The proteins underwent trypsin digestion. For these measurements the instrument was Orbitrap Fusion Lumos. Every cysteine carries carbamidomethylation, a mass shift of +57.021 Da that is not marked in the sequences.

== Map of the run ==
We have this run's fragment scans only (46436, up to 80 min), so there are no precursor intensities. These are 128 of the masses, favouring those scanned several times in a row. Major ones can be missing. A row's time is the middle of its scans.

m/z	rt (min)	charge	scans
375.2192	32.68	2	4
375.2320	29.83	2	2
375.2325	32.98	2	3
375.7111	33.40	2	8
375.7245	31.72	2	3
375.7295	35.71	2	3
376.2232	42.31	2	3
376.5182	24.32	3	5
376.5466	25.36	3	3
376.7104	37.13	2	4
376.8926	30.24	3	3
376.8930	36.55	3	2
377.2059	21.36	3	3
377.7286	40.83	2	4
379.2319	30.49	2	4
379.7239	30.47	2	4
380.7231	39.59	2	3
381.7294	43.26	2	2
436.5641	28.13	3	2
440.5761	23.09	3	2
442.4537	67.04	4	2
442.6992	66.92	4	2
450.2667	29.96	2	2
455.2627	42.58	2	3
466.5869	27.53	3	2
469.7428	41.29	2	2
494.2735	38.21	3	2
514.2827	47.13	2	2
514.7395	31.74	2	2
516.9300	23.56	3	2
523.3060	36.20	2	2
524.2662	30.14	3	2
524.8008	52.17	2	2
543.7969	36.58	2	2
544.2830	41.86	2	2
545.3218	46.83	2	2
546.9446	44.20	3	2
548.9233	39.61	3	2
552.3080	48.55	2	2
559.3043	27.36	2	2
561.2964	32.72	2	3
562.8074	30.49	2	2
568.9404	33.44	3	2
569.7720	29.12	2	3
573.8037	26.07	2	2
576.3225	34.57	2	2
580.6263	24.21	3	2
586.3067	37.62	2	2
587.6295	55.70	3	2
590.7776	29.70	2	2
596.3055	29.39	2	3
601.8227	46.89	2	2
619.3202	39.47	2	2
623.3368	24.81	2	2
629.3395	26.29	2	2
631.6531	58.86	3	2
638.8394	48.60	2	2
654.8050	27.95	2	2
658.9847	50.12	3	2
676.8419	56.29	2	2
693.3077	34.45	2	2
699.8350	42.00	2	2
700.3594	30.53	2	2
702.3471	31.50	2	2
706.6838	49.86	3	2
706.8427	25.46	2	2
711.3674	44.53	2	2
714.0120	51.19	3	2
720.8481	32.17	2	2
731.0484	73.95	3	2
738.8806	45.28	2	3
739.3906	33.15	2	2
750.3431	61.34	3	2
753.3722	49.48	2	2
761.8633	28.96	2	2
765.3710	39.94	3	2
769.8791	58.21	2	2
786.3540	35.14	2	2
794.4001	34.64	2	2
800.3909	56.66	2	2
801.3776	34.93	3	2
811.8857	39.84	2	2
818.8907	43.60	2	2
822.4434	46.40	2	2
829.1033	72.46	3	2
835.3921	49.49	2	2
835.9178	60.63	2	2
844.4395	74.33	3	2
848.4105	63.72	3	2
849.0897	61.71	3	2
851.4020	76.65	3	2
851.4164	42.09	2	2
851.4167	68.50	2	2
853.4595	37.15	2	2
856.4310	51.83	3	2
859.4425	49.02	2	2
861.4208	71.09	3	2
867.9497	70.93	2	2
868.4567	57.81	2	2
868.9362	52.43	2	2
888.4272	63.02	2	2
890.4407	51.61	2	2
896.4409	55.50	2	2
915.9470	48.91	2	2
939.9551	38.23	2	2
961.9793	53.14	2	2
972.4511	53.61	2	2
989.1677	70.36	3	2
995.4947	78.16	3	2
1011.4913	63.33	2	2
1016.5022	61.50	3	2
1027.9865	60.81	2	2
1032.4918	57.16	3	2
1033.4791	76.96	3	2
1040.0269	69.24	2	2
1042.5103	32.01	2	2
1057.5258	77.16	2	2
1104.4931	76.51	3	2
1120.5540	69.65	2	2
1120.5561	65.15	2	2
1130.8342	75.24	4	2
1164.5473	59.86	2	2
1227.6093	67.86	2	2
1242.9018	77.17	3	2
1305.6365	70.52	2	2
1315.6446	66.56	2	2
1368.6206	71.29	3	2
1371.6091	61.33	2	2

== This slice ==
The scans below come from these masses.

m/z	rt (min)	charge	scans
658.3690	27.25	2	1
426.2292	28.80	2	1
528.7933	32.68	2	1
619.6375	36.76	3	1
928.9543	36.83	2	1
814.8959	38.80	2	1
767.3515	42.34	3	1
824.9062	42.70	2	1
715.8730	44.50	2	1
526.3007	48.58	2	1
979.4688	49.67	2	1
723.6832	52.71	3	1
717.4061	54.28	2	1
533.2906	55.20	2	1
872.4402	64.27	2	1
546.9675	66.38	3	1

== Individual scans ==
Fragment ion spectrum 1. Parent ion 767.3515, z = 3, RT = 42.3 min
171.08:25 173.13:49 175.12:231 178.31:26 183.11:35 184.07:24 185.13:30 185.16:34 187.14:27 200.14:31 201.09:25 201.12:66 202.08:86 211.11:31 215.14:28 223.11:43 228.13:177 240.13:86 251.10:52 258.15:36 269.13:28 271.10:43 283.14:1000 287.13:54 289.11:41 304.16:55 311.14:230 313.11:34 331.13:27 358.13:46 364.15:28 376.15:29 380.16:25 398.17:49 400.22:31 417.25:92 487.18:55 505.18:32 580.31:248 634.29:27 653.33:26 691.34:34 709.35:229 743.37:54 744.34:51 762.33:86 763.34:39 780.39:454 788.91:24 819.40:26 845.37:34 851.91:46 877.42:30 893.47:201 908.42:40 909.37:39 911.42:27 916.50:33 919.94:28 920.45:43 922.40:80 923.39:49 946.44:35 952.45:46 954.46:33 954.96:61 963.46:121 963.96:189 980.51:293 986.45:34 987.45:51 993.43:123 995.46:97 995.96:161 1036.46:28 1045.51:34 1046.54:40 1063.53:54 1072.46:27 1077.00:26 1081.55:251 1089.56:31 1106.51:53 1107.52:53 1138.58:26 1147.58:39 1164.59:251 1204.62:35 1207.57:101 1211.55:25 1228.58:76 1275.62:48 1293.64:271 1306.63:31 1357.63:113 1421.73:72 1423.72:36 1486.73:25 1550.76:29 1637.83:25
Assignments: none made
Sequences that fit: no peptide assigned

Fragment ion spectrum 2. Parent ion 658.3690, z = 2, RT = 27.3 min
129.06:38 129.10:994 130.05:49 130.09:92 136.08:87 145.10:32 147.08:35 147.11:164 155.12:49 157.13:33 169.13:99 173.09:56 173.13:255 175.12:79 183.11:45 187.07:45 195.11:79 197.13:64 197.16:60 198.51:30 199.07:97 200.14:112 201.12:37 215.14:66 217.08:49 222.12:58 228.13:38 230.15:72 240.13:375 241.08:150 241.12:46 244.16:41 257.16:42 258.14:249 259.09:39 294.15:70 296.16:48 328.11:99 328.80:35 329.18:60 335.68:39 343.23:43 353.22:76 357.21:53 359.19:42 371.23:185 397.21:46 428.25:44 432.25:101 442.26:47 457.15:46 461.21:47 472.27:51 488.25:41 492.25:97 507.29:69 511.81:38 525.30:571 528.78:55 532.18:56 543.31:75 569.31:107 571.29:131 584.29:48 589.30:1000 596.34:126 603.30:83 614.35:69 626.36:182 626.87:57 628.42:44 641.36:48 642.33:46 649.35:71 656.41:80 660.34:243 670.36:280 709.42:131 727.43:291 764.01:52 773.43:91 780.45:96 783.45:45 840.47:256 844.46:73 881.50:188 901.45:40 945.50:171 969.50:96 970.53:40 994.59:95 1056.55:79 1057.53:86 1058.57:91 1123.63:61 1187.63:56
Assignments: 147.11 [y1+]; 294.15 [y2+]; 492.25 [y4+]; 589.30 [y5+]; 660.34 [y6+]; 773.43 [y7+]; 844.46 [y8+]; 945.50 [y9+]; 1187.63 [y11+]; 258.14 [b2+]; 371.23 [b3+]; 472.27 [b4+]; 543.31 [b5+]; 656.41 [b6+]; 727.43 [b7+]; 129.10 [y1-H2O+]; 130.09 [y1-NH3+]; 428.25 [y4-CH4SO+]; 571.29 [y5-H2O+]; 596.34 [y6-CH4SO+]; 642.33 [y6-H2O+]; 881.50 [y9-CH4SO+]; 994.59 [y10-CH4SO+]; 1123.63 [y11-CH4SO+]; 240.13 [b2-H2O+]; 241.12 [b2-NH3+]; 353.22 [b3-H2O+]; 525.30 [b5-H2O+]; 709.42 [b7-H2O+]; 230.15 [a2+]; 343.23 [a3+]; 626.36 [precursor-CH4SO++]; 145.10 [internal TA-CO]; 173.09 [internal TA]; 195.11 [internal PP]; 197.13 [internal IT-H2O]; 215.14 [internal IT]; 357.21 [internal TALA]
Sequences that fit:
#1 KEITALAPPTM[Oxidation]K - confident, 99%

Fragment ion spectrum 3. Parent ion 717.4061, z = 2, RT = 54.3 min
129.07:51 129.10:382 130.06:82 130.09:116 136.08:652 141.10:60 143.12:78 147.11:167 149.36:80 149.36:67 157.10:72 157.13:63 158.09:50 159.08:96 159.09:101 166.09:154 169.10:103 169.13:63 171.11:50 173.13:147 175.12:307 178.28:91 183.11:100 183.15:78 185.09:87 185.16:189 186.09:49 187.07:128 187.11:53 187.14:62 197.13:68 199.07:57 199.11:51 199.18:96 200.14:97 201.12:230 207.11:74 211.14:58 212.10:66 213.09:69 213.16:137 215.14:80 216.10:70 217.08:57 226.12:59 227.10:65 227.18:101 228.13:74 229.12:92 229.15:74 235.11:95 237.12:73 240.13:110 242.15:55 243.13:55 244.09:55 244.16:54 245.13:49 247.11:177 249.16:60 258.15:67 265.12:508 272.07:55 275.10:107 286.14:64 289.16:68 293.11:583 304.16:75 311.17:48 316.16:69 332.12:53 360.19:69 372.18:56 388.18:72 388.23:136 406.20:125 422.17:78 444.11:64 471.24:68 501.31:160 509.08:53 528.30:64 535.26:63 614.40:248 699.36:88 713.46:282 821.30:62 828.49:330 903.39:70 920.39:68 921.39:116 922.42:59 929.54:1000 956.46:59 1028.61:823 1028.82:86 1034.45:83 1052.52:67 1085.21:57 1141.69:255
Assignments: 175.12 [y1+]; 289.16 [y2+]; 388.23 [y3+]; 501.31 [y4+]; 614.40 [y5+]; 713.46 [y6+]; 828.49 [y7+]; 929.54 [y8+]; 1028.61 [y9+]; 1141.69 [y10+]; 293.11 [b2+]; 406.20 [b3+]; 158.09 [y1-NH3+]; 275.10 [b2-H2O+]; 388.18 [b3-H2O+]; 265.12 [a2+]; 173.13 [internal VT-CO]; 183.11 [internal VT-H2O]; 185.16 [internal IV-CO]; 199.07 [internal TD-H2O]; 199.18 [internal LI-CO]; 201.12 [internal VT]; 213.16 [internal IV]; 217.08 [internal TD]; 227.18 [internal LI]; 136.08 [immonium Y]
Sequences that fit:
#1 EYIVTDVLIVNR - confident, 99%

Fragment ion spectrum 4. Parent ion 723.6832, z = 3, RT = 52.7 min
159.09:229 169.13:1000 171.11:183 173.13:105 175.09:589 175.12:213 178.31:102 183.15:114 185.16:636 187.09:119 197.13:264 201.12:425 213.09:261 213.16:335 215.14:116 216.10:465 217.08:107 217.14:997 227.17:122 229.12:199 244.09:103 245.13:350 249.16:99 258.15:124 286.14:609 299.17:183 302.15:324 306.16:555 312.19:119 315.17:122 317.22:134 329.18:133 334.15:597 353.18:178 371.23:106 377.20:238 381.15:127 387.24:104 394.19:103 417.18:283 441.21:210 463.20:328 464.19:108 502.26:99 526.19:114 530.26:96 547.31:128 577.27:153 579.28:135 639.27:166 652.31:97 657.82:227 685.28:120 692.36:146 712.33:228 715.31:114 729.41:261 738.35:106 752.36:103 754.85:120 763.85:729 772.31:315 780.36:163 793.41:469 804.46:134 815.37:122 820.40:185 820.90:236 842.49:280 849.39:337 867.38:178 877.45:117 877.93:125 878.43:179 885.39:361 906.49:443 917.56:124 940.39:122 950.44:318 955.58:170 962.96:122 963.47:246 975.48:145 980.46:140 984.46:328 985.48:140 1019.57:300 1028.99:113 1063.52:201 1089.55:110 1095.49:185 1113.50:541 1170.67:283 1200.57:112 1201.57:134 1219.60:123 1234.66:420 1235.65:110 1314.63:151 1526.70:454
Assignments: 377.20 [y3+]; 712.33 [y6+]; 849.39 [y7+]; 950.44 [y8+]; 1063.52 [y9+]; 1314.63 [y12+]; 657.82 [y12++]; 1526.70 [y14+]; 763.85 [y14++]; 820.40 [y15++]; 962.96 [y18++]; 245.13 [b2+]; 302.15 [b3+]; 530.26 [b5+]; 258.15 [y2-H2O+]; 754.85 [y14-H2O++]; 217.14 [a2+]; 502.26 [a5+]; 286.14 [internal GLD]; 464.19 [internal PDGGH]; 577.27 [internal PDGGHL]; 820.90 [y15++ iso1]; 963.47 [y18++ iso1]
Sequences that fit:
#1 IMGLDLPDGGHLTHGFMTEK - fairly confident, 90%

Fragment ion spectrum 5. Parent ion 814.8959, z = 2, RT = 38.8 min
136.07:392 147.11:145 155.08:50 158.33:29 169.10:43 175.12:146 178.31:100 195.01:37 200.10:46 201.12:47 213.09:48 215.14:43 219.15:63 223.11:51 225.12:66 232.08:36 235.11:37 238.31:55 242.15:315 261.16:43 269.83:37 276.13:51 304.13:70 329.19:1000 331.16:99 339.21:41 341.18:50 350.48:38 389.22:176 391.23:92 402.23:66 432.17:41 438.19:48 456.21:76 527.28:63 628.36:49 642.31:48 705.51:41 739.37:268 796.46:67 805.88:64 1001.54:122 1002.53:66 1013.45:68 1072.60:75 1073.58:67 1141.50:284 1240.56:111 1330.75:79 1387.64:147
Assignments: 175.12 [y1+]; 329.19 [y3+]; 642.31 [y6+]; 739.37 [y7+]; 1013.45 [y9+]; 1141.50 [y11+]; 1240.56 [y12+]; 1387.64 [y13+]; 242.15 [b2+]; 389.22 [b3+]; 225.12 [b2-NH3+]; 155.08 [internal PG]; 213.09 [internal DP]; 232.08 [internal AC]; 276.13 [internal QF]
Sequences that fit:
#1 IQFVGACNPPTDPGR - confident, 99%

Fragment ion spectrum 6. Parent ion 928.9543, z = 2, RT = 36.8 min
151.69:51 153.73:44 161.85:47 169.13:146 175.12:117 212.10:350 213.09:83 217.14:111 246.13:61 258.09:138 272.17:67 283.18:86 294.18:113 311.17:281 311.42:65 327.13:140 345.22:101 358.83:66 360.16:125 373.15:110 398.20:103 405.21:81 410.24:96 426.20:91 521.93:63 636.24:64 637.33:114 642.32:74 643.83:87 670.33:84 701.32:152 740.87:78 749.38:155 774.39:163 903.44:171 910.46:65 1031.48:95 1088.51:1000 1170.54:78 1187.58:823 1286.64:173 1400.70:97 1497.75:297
Assignments: 175.12 [y1+]; 345.22 [y3+]; 637.33 [y5+]; 774.39 [y6+]; 903.44 [y7+]; 1031.48 [y8+]; 1088.51 [y9+]; 1187.58 [y10+]; 1286.64 [y11+]; 643.83 [y11++]; 1400.70 [y12+]; 1497.75 [y13+]; 749.38 [y13++]; 360.16 [b3+]; 670.33 [b6+]; 217.14 [a2+]; 212.10 [internal PN]; 213.09 [internal DP]; 311.17 [internal PNV]; 327.13 [internal DPN]; 426.20 [internal DPNV]
Sequences that fit:
#1 IMDPNVVGQEHYEVAR - confident, 99%

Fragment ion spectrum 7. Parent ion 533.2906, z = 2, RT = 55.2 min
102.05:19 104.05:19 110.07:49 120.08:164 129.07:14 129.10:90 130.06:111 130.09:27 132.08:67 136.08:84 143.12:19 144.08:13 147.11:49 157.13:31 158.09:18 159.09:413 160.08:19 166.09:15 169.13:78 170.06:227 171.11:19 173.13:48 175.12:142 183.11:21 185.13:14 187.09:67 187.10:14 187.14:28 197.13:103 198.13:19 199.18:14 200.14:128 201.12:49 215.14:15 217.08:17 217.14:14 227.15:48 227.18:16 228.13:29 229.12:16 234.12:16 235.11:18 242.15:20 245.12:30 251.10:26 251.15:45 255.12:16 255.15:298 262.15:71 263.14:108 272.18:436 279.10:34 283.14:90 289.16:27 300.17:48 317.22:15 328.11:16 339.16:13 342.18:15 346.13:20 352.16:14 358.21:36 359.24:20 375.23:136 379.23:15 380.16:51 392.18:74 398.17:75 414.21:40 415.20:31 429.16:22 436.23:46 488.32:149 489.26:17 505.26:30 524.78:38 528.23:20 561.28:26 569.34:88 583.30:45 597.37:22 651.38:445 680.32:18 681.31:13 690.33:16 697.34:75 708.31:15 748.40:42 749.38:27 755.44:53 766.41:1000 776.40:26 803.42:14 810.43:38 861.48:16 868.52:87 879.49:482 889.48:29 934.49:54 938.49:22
Assignments: 175.12 [y1+]; 262.15 [y2+]; 375.23 [y3+]; 488.32 [y4+]; 651.38 [y5+]; 766.41 [y6+]; 879.49 [y7+]; 300.17 [b2+]; 415.20 [b3+]; 158.09 [y1-NH3+]; 245.12 [y2-NH3+]; 358.21 [y3-NH3+]; 748.40 [y6-H2O+]; 749.38 [y6-NH3+]; 861.48 [y7-H2O+]; 272.18 [a2+]; 524.78 [precursor-NH3++]; 173.13 [internal LS-CO]; 183.11 [internal LS-H2O]; 199.18 [internal LL-CO]; 201.12 [internal LS]; 227.18 [internal LL]; 229.12 [internal LD]; 251.10 [internal DY-CO]; 279.10 [internal DY]; 392.18 [internal LDY]; 136.08 [immonium Y]; 159.09 [immonium W]
Sequences that fit:
#1 WLDYLLSR - confident, 99%

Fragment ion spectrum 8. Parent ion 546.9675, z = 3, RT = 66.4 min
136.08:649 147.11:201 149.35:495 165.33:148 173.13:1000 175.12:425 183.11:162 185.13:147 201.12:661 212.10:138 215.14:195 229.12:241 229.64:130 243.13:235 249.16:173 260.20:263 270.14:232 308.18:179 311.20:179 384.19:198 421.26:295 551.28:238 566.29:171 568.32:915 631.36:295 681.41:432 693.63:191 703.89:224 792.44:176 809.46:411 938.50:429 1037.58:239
Assignments: 175.12 [y1+]; 421.26 [y3+]; 568.32 [y4+]; 681.41 [y5+]; 809.46 [y6+]; 938.50 [y7+]; 1037.58 [y8+]; 201.12 [b2+]; 792.44 [y6-NH3+]; 183.11 [b2-H2O+]; 384.19 [b4-H2O+]; 173.13 [a2+]; 229.12 [internal VE]
Sequences that fit:
#1 SINSSIVEQLFFVR - confident, 99%

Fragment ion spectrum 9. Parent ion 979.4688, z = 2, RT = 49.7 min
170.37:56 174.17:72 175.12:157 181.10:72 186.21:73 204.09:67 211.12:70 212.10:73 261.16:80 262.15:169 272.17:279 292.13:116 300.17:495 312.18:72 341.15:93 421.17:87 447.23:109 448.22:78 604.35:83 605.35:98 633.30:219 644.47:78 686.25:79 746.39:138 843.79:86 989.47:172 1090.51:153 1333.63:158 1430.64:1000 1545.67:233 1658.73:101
Assignments: 175.12 [y1+]; 262.15 [y2+]; 448.22 [y4+]; 633.30 [y6+]; 746.39 [y7+]; 989.47 [y9+]; 1090.51 [y10+]; 1430.64 [y13+]; 1545.67 [y14+]; 1658.73 [y15+]; 300.17 [b2+]; 272.17 [a2+]; 212.10 [internal PN]; 341.15 [internal PNE]
Sequences that fit:
#1 IWLDPNETNEIANAN[Deamidated]SR - tentative, 55%
#2 IWLDPNETNEIAN[Deamidated]ANSR - tentative, 40%
The fragments leave the site open.

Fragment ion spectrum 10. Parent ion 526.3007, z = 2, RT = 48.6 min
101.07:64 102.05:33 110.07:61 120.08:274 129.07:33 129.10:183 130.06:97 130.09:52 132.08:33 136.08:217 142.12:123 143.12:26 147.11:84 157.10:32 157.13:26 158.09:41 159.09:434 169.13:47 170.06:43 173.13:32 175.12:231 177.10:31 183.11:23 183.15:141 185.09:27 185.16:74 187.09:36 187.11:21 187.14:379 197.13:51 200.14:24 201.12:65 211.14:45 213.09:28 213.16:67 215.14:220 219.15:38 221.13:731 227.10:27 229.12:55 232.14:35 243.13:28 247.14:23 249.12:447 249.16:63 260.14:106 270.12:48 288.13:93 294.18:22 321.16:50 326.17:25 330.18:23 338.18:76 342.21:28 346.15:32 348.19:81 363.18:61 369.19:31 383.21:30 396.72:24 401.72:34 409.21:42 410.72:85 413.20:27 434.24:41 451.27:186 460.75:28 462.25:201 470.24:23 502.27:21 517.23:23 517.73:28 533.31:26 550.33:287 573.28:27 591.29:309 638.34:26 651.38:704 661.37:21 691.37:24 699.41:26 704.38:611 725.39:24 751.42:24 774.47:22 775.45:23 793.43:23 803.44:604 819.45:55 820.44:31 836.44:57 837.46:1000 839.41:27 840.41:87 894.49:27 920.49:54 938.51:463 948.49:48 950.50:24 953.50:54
Assignments: 175.12 [y1+]; 338.18 [y2+]; 451.27 [y3+]; 550.33 [y4+]; 651.38 [y5+]; 837.46 [y6+]; 938.51 [y7+]; 215.14 [b2+]; 502.27 [b4+]; 158.09 [y1-NH3+]; 321.16 [y2-NH3+]; 434.24 [y3-NH3+]; 533.31 [y4-NH3+]; 819.45 [y6-H2O+]; 820.44 [y6-NH3+]; 410.72 [y6-NH3++]; 920.49 [y7-H2O+]; 460.75 [y7-H2O++]; 197.13 [b2-H2O+]; 383.21 [b3-H2O+]; 187.14 [a2+]; 173.13 [internal TV-CO]; 183.11 [internal TV-H2O]; 185.16 [internal VL-CO]; 201.12 [internal TV]; 213.16 [internal VL]; 260.14 [internal TW-CO]; 270.12 [internal TW-H2O]; 288.13 [internal TW]; 136.08 [immonium Y]; 159.09 [immonium W]
Sequences that fit:
#1 ITWTVLYR - confident, 99%
Apparently also in the isolation window: TFVLEVMGR/2 at m/z 526.28, with 232.14 [y2+]; 249.12 [b2+]; 348.19 [b3+]; 363.18 [y3+]; 462.25 [y4+]; 591.29 [y5+]; 704.38 [y6+]; 803.44 [y7+]

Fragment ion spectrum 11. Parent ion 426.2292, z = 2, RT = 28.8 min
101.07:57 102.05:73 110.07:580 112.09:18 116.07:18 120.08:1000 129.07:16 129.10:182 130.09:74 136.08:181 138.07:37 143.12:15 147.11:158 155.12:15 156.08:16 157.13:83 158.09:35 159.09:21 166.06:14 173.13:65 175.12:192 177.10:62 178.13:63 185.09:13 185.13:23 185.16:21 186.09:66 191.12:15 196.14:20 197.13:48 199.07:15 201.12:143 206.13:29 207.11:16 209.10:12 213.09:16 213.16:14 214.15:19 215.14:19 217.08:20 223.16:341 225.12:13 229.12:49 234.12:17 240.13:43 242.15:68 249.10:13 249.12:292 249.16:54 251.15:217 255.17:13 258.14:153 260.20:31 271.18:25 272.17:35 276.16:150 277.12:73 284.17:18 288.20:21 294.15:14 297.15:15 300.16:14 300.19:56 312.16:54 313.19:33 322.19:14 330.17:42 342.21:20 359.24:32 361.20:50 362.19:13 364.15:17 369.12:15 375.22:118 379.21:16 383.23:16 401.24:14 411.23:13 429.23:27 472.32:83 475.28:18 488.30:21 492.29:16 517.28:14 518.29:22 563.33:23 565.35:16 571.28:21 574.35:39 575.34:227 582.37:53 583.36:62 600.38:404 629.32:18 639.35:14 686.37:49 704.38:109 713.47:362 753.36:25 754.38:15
Assignments: 147.11 [y1+]; 276.16 [y2+]; 375.22 [y3+]; 488.30 [y4+]; 575.34 [y5+]; 704.38 [y6+]; 277.12 [b2+]; 364.15 [b3+]; 129.10 [y1-H2O+]; 130.09 [y1-NH3+]; 258.14 [y2-H2O+]; 686.37 [y6-H2O+]; 249.12 [a2+]; 300.19 [internal SLV]; 312.16 [internal ESL-H2O]; 330.17 [internal ESL]; 429.23 [internal ESLV]; 102.05 [immonium E]; 120.08 [immonium F]
Sequences that fit:
#1 FESLVEK - confident, 98%

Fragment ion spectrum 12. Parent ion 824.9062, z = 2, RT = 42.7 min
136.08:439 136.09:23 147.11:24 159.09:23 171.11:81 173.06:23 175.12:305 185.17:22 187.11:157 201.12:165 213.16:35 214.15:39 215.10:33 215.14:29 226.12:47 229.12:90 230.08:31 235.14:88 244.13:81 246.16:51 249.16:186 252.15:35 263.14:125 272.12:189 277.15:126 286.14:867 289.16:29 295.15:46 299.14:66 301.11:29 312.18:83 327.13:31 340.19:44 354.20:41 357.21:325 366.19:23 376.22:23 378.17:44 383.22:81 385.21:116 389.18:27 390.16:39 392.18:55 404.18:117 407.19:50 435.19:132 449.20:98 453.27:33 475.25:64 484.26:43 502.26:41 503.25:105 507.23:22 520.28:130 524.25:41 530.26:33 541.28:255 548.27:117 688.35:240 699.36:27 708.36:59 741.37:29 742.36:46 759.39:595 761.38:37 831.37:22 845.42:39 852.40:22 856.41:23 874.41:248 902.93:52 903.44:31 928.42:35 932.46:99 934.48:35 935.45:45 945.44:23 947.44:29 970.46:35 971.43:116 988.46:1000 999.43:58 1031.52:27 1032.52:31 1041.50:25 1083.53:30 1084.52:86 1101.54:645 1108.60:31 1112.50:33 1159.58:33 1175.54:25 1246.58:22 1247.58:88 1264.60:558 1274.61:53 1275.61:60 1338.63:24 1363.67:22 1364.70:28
Assignments: 175.12 [y1+]; 312.18 [y2+]; 383.22 [y3+]; 484.26 [y4+]; 541.28 [y5+]; 688.35 [y6+]; 759.39 [y7+]; 874.41 [y8+]; 988.46 [y9+]; 1363.67 [y12+]; 171.11 [b2+]; 286.14 [b3+]; 295.15 [y2-NH3+]; 366.19 [y3-NH3+]; 524.25 [y5-NH3+]; 741.37 [y7-H2O+]; 742.36 [y7-NH3+]; 856.41 [y8-H2O+]; 971.43 [y9-NH3+]; 173.06 [internal GD]; 201.12 [internal DI-CO]; 229.12 [internal DI]; 230.08 [internal ND]; 235.14 [internal YV-CO]; 249.16 [internal IY-CO]; 263.14 [internal YV]; 277.15 [internal IY]; 301.11 [internal NDA]; 376.22 [internal IYV]; 392.18 [internal DIY]; 449.20 [internal GDIY]; 136.08 [immonium Y]
Sequences that fit:
#1 LGDIYVNDAFGTAHR - confident, 99%

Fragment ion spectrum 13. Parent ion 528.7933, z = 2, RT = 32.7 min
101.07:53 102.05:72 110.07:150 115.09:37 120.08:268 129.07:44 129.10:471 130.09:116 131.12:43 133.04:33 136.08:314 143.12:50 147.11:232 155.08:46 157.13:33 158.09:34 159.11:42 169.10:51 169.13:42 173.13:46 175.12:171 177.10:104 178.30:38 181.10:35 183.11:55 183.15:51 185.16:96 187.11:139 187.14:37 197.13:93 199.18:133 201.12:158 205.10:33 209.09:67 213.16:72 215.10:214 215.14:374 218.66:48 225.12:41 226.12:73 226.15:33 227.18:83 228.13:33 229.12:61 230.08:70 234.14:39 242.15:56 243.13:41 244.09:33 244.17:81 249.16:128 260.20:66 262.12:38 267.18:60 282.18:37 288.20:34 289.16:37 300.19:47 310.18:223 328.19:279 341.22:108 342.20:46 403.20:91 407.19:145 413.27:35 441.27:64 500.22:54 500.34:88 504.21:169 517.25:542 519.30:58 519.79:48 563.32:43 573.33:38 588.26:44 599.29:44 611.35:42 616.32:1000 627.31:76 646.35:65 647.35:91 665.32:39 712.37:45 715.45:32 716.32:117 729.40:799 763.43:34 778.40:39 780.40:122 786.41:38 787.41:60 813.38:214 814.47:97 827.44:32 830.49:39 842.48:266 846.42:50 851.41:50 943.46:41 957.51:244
Assignments: 175.12 [y1+]; 289.16 [y3+]; 403.20 [y4+]; 517.25 [y5+]; 616.32 [y6+]; 729.40 [y7+]; 842.48 [y8+]; 957.51 [y9+]; 215.10 [b2+]; 328.19 [b3+]; 441.27 [b4+]; 158.09 [y1-NH3+]; 500.22 [y5-NH3+]; 599.29 [y6-NH3+]; 712.37 [y7-NH3+]; 310.18 [b3-H2O+]; 187.11 [a2+]; 300.19 [a3+]; 413.27 [a4+]; 342.20 [internal DIL]
Sequences that fit:
#1 VDILVNNGGR - confident, 99%

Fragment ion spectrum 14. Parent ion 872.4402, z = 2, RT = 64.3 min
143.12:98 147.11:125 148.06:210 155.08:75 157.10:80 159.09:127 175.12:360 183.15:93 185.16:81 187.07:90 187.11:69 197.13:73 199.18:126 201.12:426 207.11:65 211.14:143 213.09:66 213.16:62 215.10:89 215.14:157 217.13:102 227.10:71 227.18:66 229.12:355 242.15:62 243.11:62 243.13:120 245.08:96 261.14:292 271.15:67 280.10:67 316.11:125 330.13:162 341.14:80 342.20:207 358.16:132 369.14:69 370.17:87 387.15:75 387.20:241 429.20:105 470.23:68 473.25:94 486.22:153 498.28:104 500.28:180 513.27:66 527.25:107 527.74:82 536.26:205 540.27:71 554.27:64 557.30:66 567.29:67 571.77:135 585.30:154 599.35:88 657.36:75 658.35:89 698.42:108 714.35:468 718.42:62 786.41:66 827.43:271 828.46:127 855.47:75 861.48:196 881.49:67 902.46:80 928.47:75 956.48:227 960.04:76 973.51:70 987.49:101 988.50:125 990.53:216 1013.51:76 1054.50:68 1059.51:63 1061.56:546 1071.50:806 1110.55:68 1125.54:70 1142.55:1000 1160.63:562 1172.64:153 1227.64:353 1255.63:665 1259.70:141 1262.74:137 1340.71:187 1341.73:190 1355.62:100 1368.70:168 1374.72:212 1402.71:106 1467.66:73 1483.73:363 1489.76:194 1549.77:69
Assignments: 148.06 [y1+]; 261.14 [y2+]; 271.15 [b2+]; 498.28 [b4+]; 585.30 [b5+]; 714.35 [b6+]; 827.43 [b7+]; 956.48 [b8+]; 1071.50 [b9+]; 536.26 [b9++]; 1142.55 [b10+]; 571.77 [b10++]; 1255.63 [b11+]; 1368.70 [b12+]; 1483.73 [b13+]; 243.13 [y2-H2O+]; 358.16 [y3-H2O+]; 567.29 [b5-H2O+]; 470.23 [b8-NH3++]; 1054.50 [b9-NH3+]; 527.25 [b9-H2O++]; 527.74 [b9-NH3++]; 1227.64 [a11+]; 1340.71 [a12+]; 316.11 [internal EDA]; 342.20 [internal LID]; 429.20 [internal LEDA]
Sequences that fit:
#1 NRLNSELEDALIDLE - confident, 99%

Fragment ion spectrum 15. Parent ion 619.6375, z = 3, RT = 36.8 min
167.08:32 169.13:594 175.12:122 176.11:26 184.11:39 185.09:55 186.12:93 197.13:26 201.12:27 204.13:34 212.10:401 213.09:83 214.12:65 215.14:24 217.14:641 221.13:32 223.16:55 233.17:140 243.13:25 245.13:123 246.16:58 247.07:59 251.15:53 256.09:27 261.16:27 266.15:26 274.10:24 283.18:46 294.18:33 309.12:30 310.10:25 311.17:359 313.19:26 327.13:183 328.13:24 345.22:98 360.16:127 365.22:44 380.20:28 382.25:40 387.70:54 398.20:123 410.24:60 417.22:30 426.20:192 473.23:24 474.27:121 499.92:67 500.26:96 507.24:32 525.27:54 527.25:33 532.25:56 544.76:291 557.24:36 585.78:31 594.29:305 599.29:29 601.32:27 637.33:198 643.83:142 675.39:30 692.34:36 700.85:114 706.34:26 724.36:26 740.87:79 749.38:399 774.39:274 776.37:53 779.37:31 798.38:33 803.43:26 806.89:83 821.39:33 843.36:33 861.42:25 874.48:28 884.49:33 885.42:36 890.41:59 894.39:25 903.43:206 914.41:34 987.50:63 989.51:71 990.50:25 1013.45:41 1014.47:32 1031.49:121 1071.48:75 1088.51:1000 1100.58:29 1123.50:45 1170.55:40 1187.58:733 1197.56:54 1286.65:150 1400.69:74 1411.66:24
The same neutral mass as scan 6, at another charge and at about the same time. The peaks in common include scan 6's y7+, y8+, y9+, y10+, y11+, y11++, y12+ and y13++.
Assignments: 175.12 [y1+]; 246.16 [y2+]; 345.22 [y3+]; 474.27 [y4+]; 637.33 [y5+]; 774.39 [y6+]; 387.70 [y6++]; 903.43 [y7+]; 1031.49 [y8+]; 1088.51 [y9+]; 544.76 [y9++]; 1187.58 [y10+]; 594.29 [y10++]; 1286.65 [y11+]; 643.83 [y11++]; 1400.69 [y12+]; 700.85 [y12++]; 749.38 [y13++]; 499.92 [y13+++]; 806.89 [y14++]; 245.13 [b2+]; 360.16 [b3+]; 885.42 [y7-H2O+]; 1014.47 [y8-NH3+]; 507.24 [y8-H2O++]; 1071.48 [y9-NH3+]; 1170.55 [y10-NH3+]; 585.78 [y10-NH3++]; 692.34 [y12-NH3++]; 740.87 [y13-NH3++]; 798.38 [y14-NH3++]; 217.14 [a2+]; 184.11 [internal PN-CO]; 185.09 [internal DP-CO]; 186.12 [internal NV-CO]; 212.10 [internal PN]; 213.09 [internal DP]; 214.12 [internal NV]; 247.07 [internal MD]; 311.17 [internal PNV]; 313.19 [internal NVV]; 327.13 [internal DPN]; 410.24 [internal PNVV]; 426.20 [internal DPNV]; 500.26 [y13+++ iso1]
Sequences that fit:
#1 IMDPNVVGQEHYEVAR - confident, 99%
Apparently also in the isolation window: EAFNMIDQNR/2 at m/z 619.29, with 417.22 [y3+]; 532.25 [y4+]; 776.37 [y6+]; 890.41 [y7+]

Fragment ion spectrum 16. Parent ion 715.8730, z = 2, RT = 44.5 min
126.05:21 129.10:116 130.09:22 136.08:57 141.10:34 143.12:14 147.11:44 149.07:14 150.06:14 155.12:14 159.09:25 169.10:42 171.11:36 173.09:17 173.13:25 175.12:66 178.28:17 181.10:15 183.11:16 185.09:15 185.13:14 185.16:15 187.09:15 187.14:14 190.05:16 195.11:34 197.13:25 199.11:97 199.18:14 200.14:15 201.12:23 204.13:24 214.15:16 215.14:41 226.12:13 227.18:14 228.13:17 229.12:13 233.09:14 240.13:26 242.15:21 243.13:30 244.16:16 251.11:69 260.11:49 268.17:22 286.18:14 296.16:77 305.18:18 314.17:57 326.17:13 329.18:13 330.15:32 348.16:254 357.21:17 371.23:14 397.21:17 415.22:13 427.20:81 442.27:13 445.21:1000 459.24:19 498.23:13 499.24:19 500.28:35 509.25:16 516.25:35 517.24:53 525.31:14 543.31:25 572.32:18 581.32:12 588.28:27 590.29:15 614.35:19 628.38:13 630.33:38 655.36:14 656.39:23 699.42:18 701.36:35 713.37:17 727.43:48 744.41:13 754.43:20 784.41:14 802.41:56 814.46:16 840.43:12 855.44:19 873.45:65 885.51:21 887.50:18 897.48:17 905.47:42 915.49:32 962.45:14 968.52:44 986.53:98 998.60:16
Assignments: 150.06 [y1+]; 251.11 [y2+]; 348.16 [y3+]; 445.21 [y4+]; 516.25 [y5+]; 260.11 [b2+]; 517.24 [b4+]; 630.33 [b5+]; 802.41 [b7+]; 915.49 [b8+]; 986.53 [b9+]; 233.09 [y2-H2O+]; 330.15 [y3-H2O+]; 427.20 [y4-H2O+]; 498.23 [y5-H2O+]; 499.24 [b4-H2O+]; 713.37 [b6-H2O+]; 897.48 [b8-H2O+]; 968.52 [b9-H2O+]; 887.50 [a8+]; 141.10 [internal AP-CO]; 169.10 [internal AP]; 171.11 [internal PT-CO]; 173.09 [internal TA]; 181.10 [internal PT-H2O]; 185.13 [internal AL]; 187.14 [internal IT-CO]; 195.11 [internal PP]; 197.13 [internal IT-H2O]; 199.11 [internal PT]; 215.14 [internal IT]; 243.13 [internal EI]; 268.17 [internal ITA-H2O]; 286.18 [internal ITA]; 296.16 [internal PPT]; 357.21 [internal TALA]; 371.23 [internal KEI]; 415.22 [internal EITA]
Sequences that fit:
#1 MQKEITALAPPTM - confident, 99%

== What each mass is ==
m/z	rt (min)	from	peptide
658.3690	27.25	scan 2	KEITALAPPTM[Oxidation]K
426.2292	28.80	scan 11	FESLVEK
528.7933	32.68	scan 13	VDILVNNGGR
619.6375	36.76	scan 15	IMDPNVVGQEHYEVAR
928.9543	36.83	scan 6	IMDPNVVGQEHYEVAR
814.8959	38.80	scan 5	IQFVGACNPPTDPGR
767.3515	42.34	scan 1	unlabelled
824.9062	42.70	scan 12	LGDIYVNDAFGTAHR
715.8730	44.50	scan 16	MQKEITALAPPTM
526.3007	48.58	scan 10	ITWTVLYR
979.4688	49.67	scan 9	IWLDPNETNEIANAN[Deamidated]SR (site uncertain)
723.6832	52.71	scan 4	IMGLDLPDGGHLTHGFMTEK
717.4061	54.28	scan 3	EYIVTDVLIVNR
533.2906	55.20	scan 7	WLDYLLSR
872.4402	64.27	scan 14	NRLNSELEDALIDLE
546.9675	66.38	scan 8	SINSSIVEQLFFVR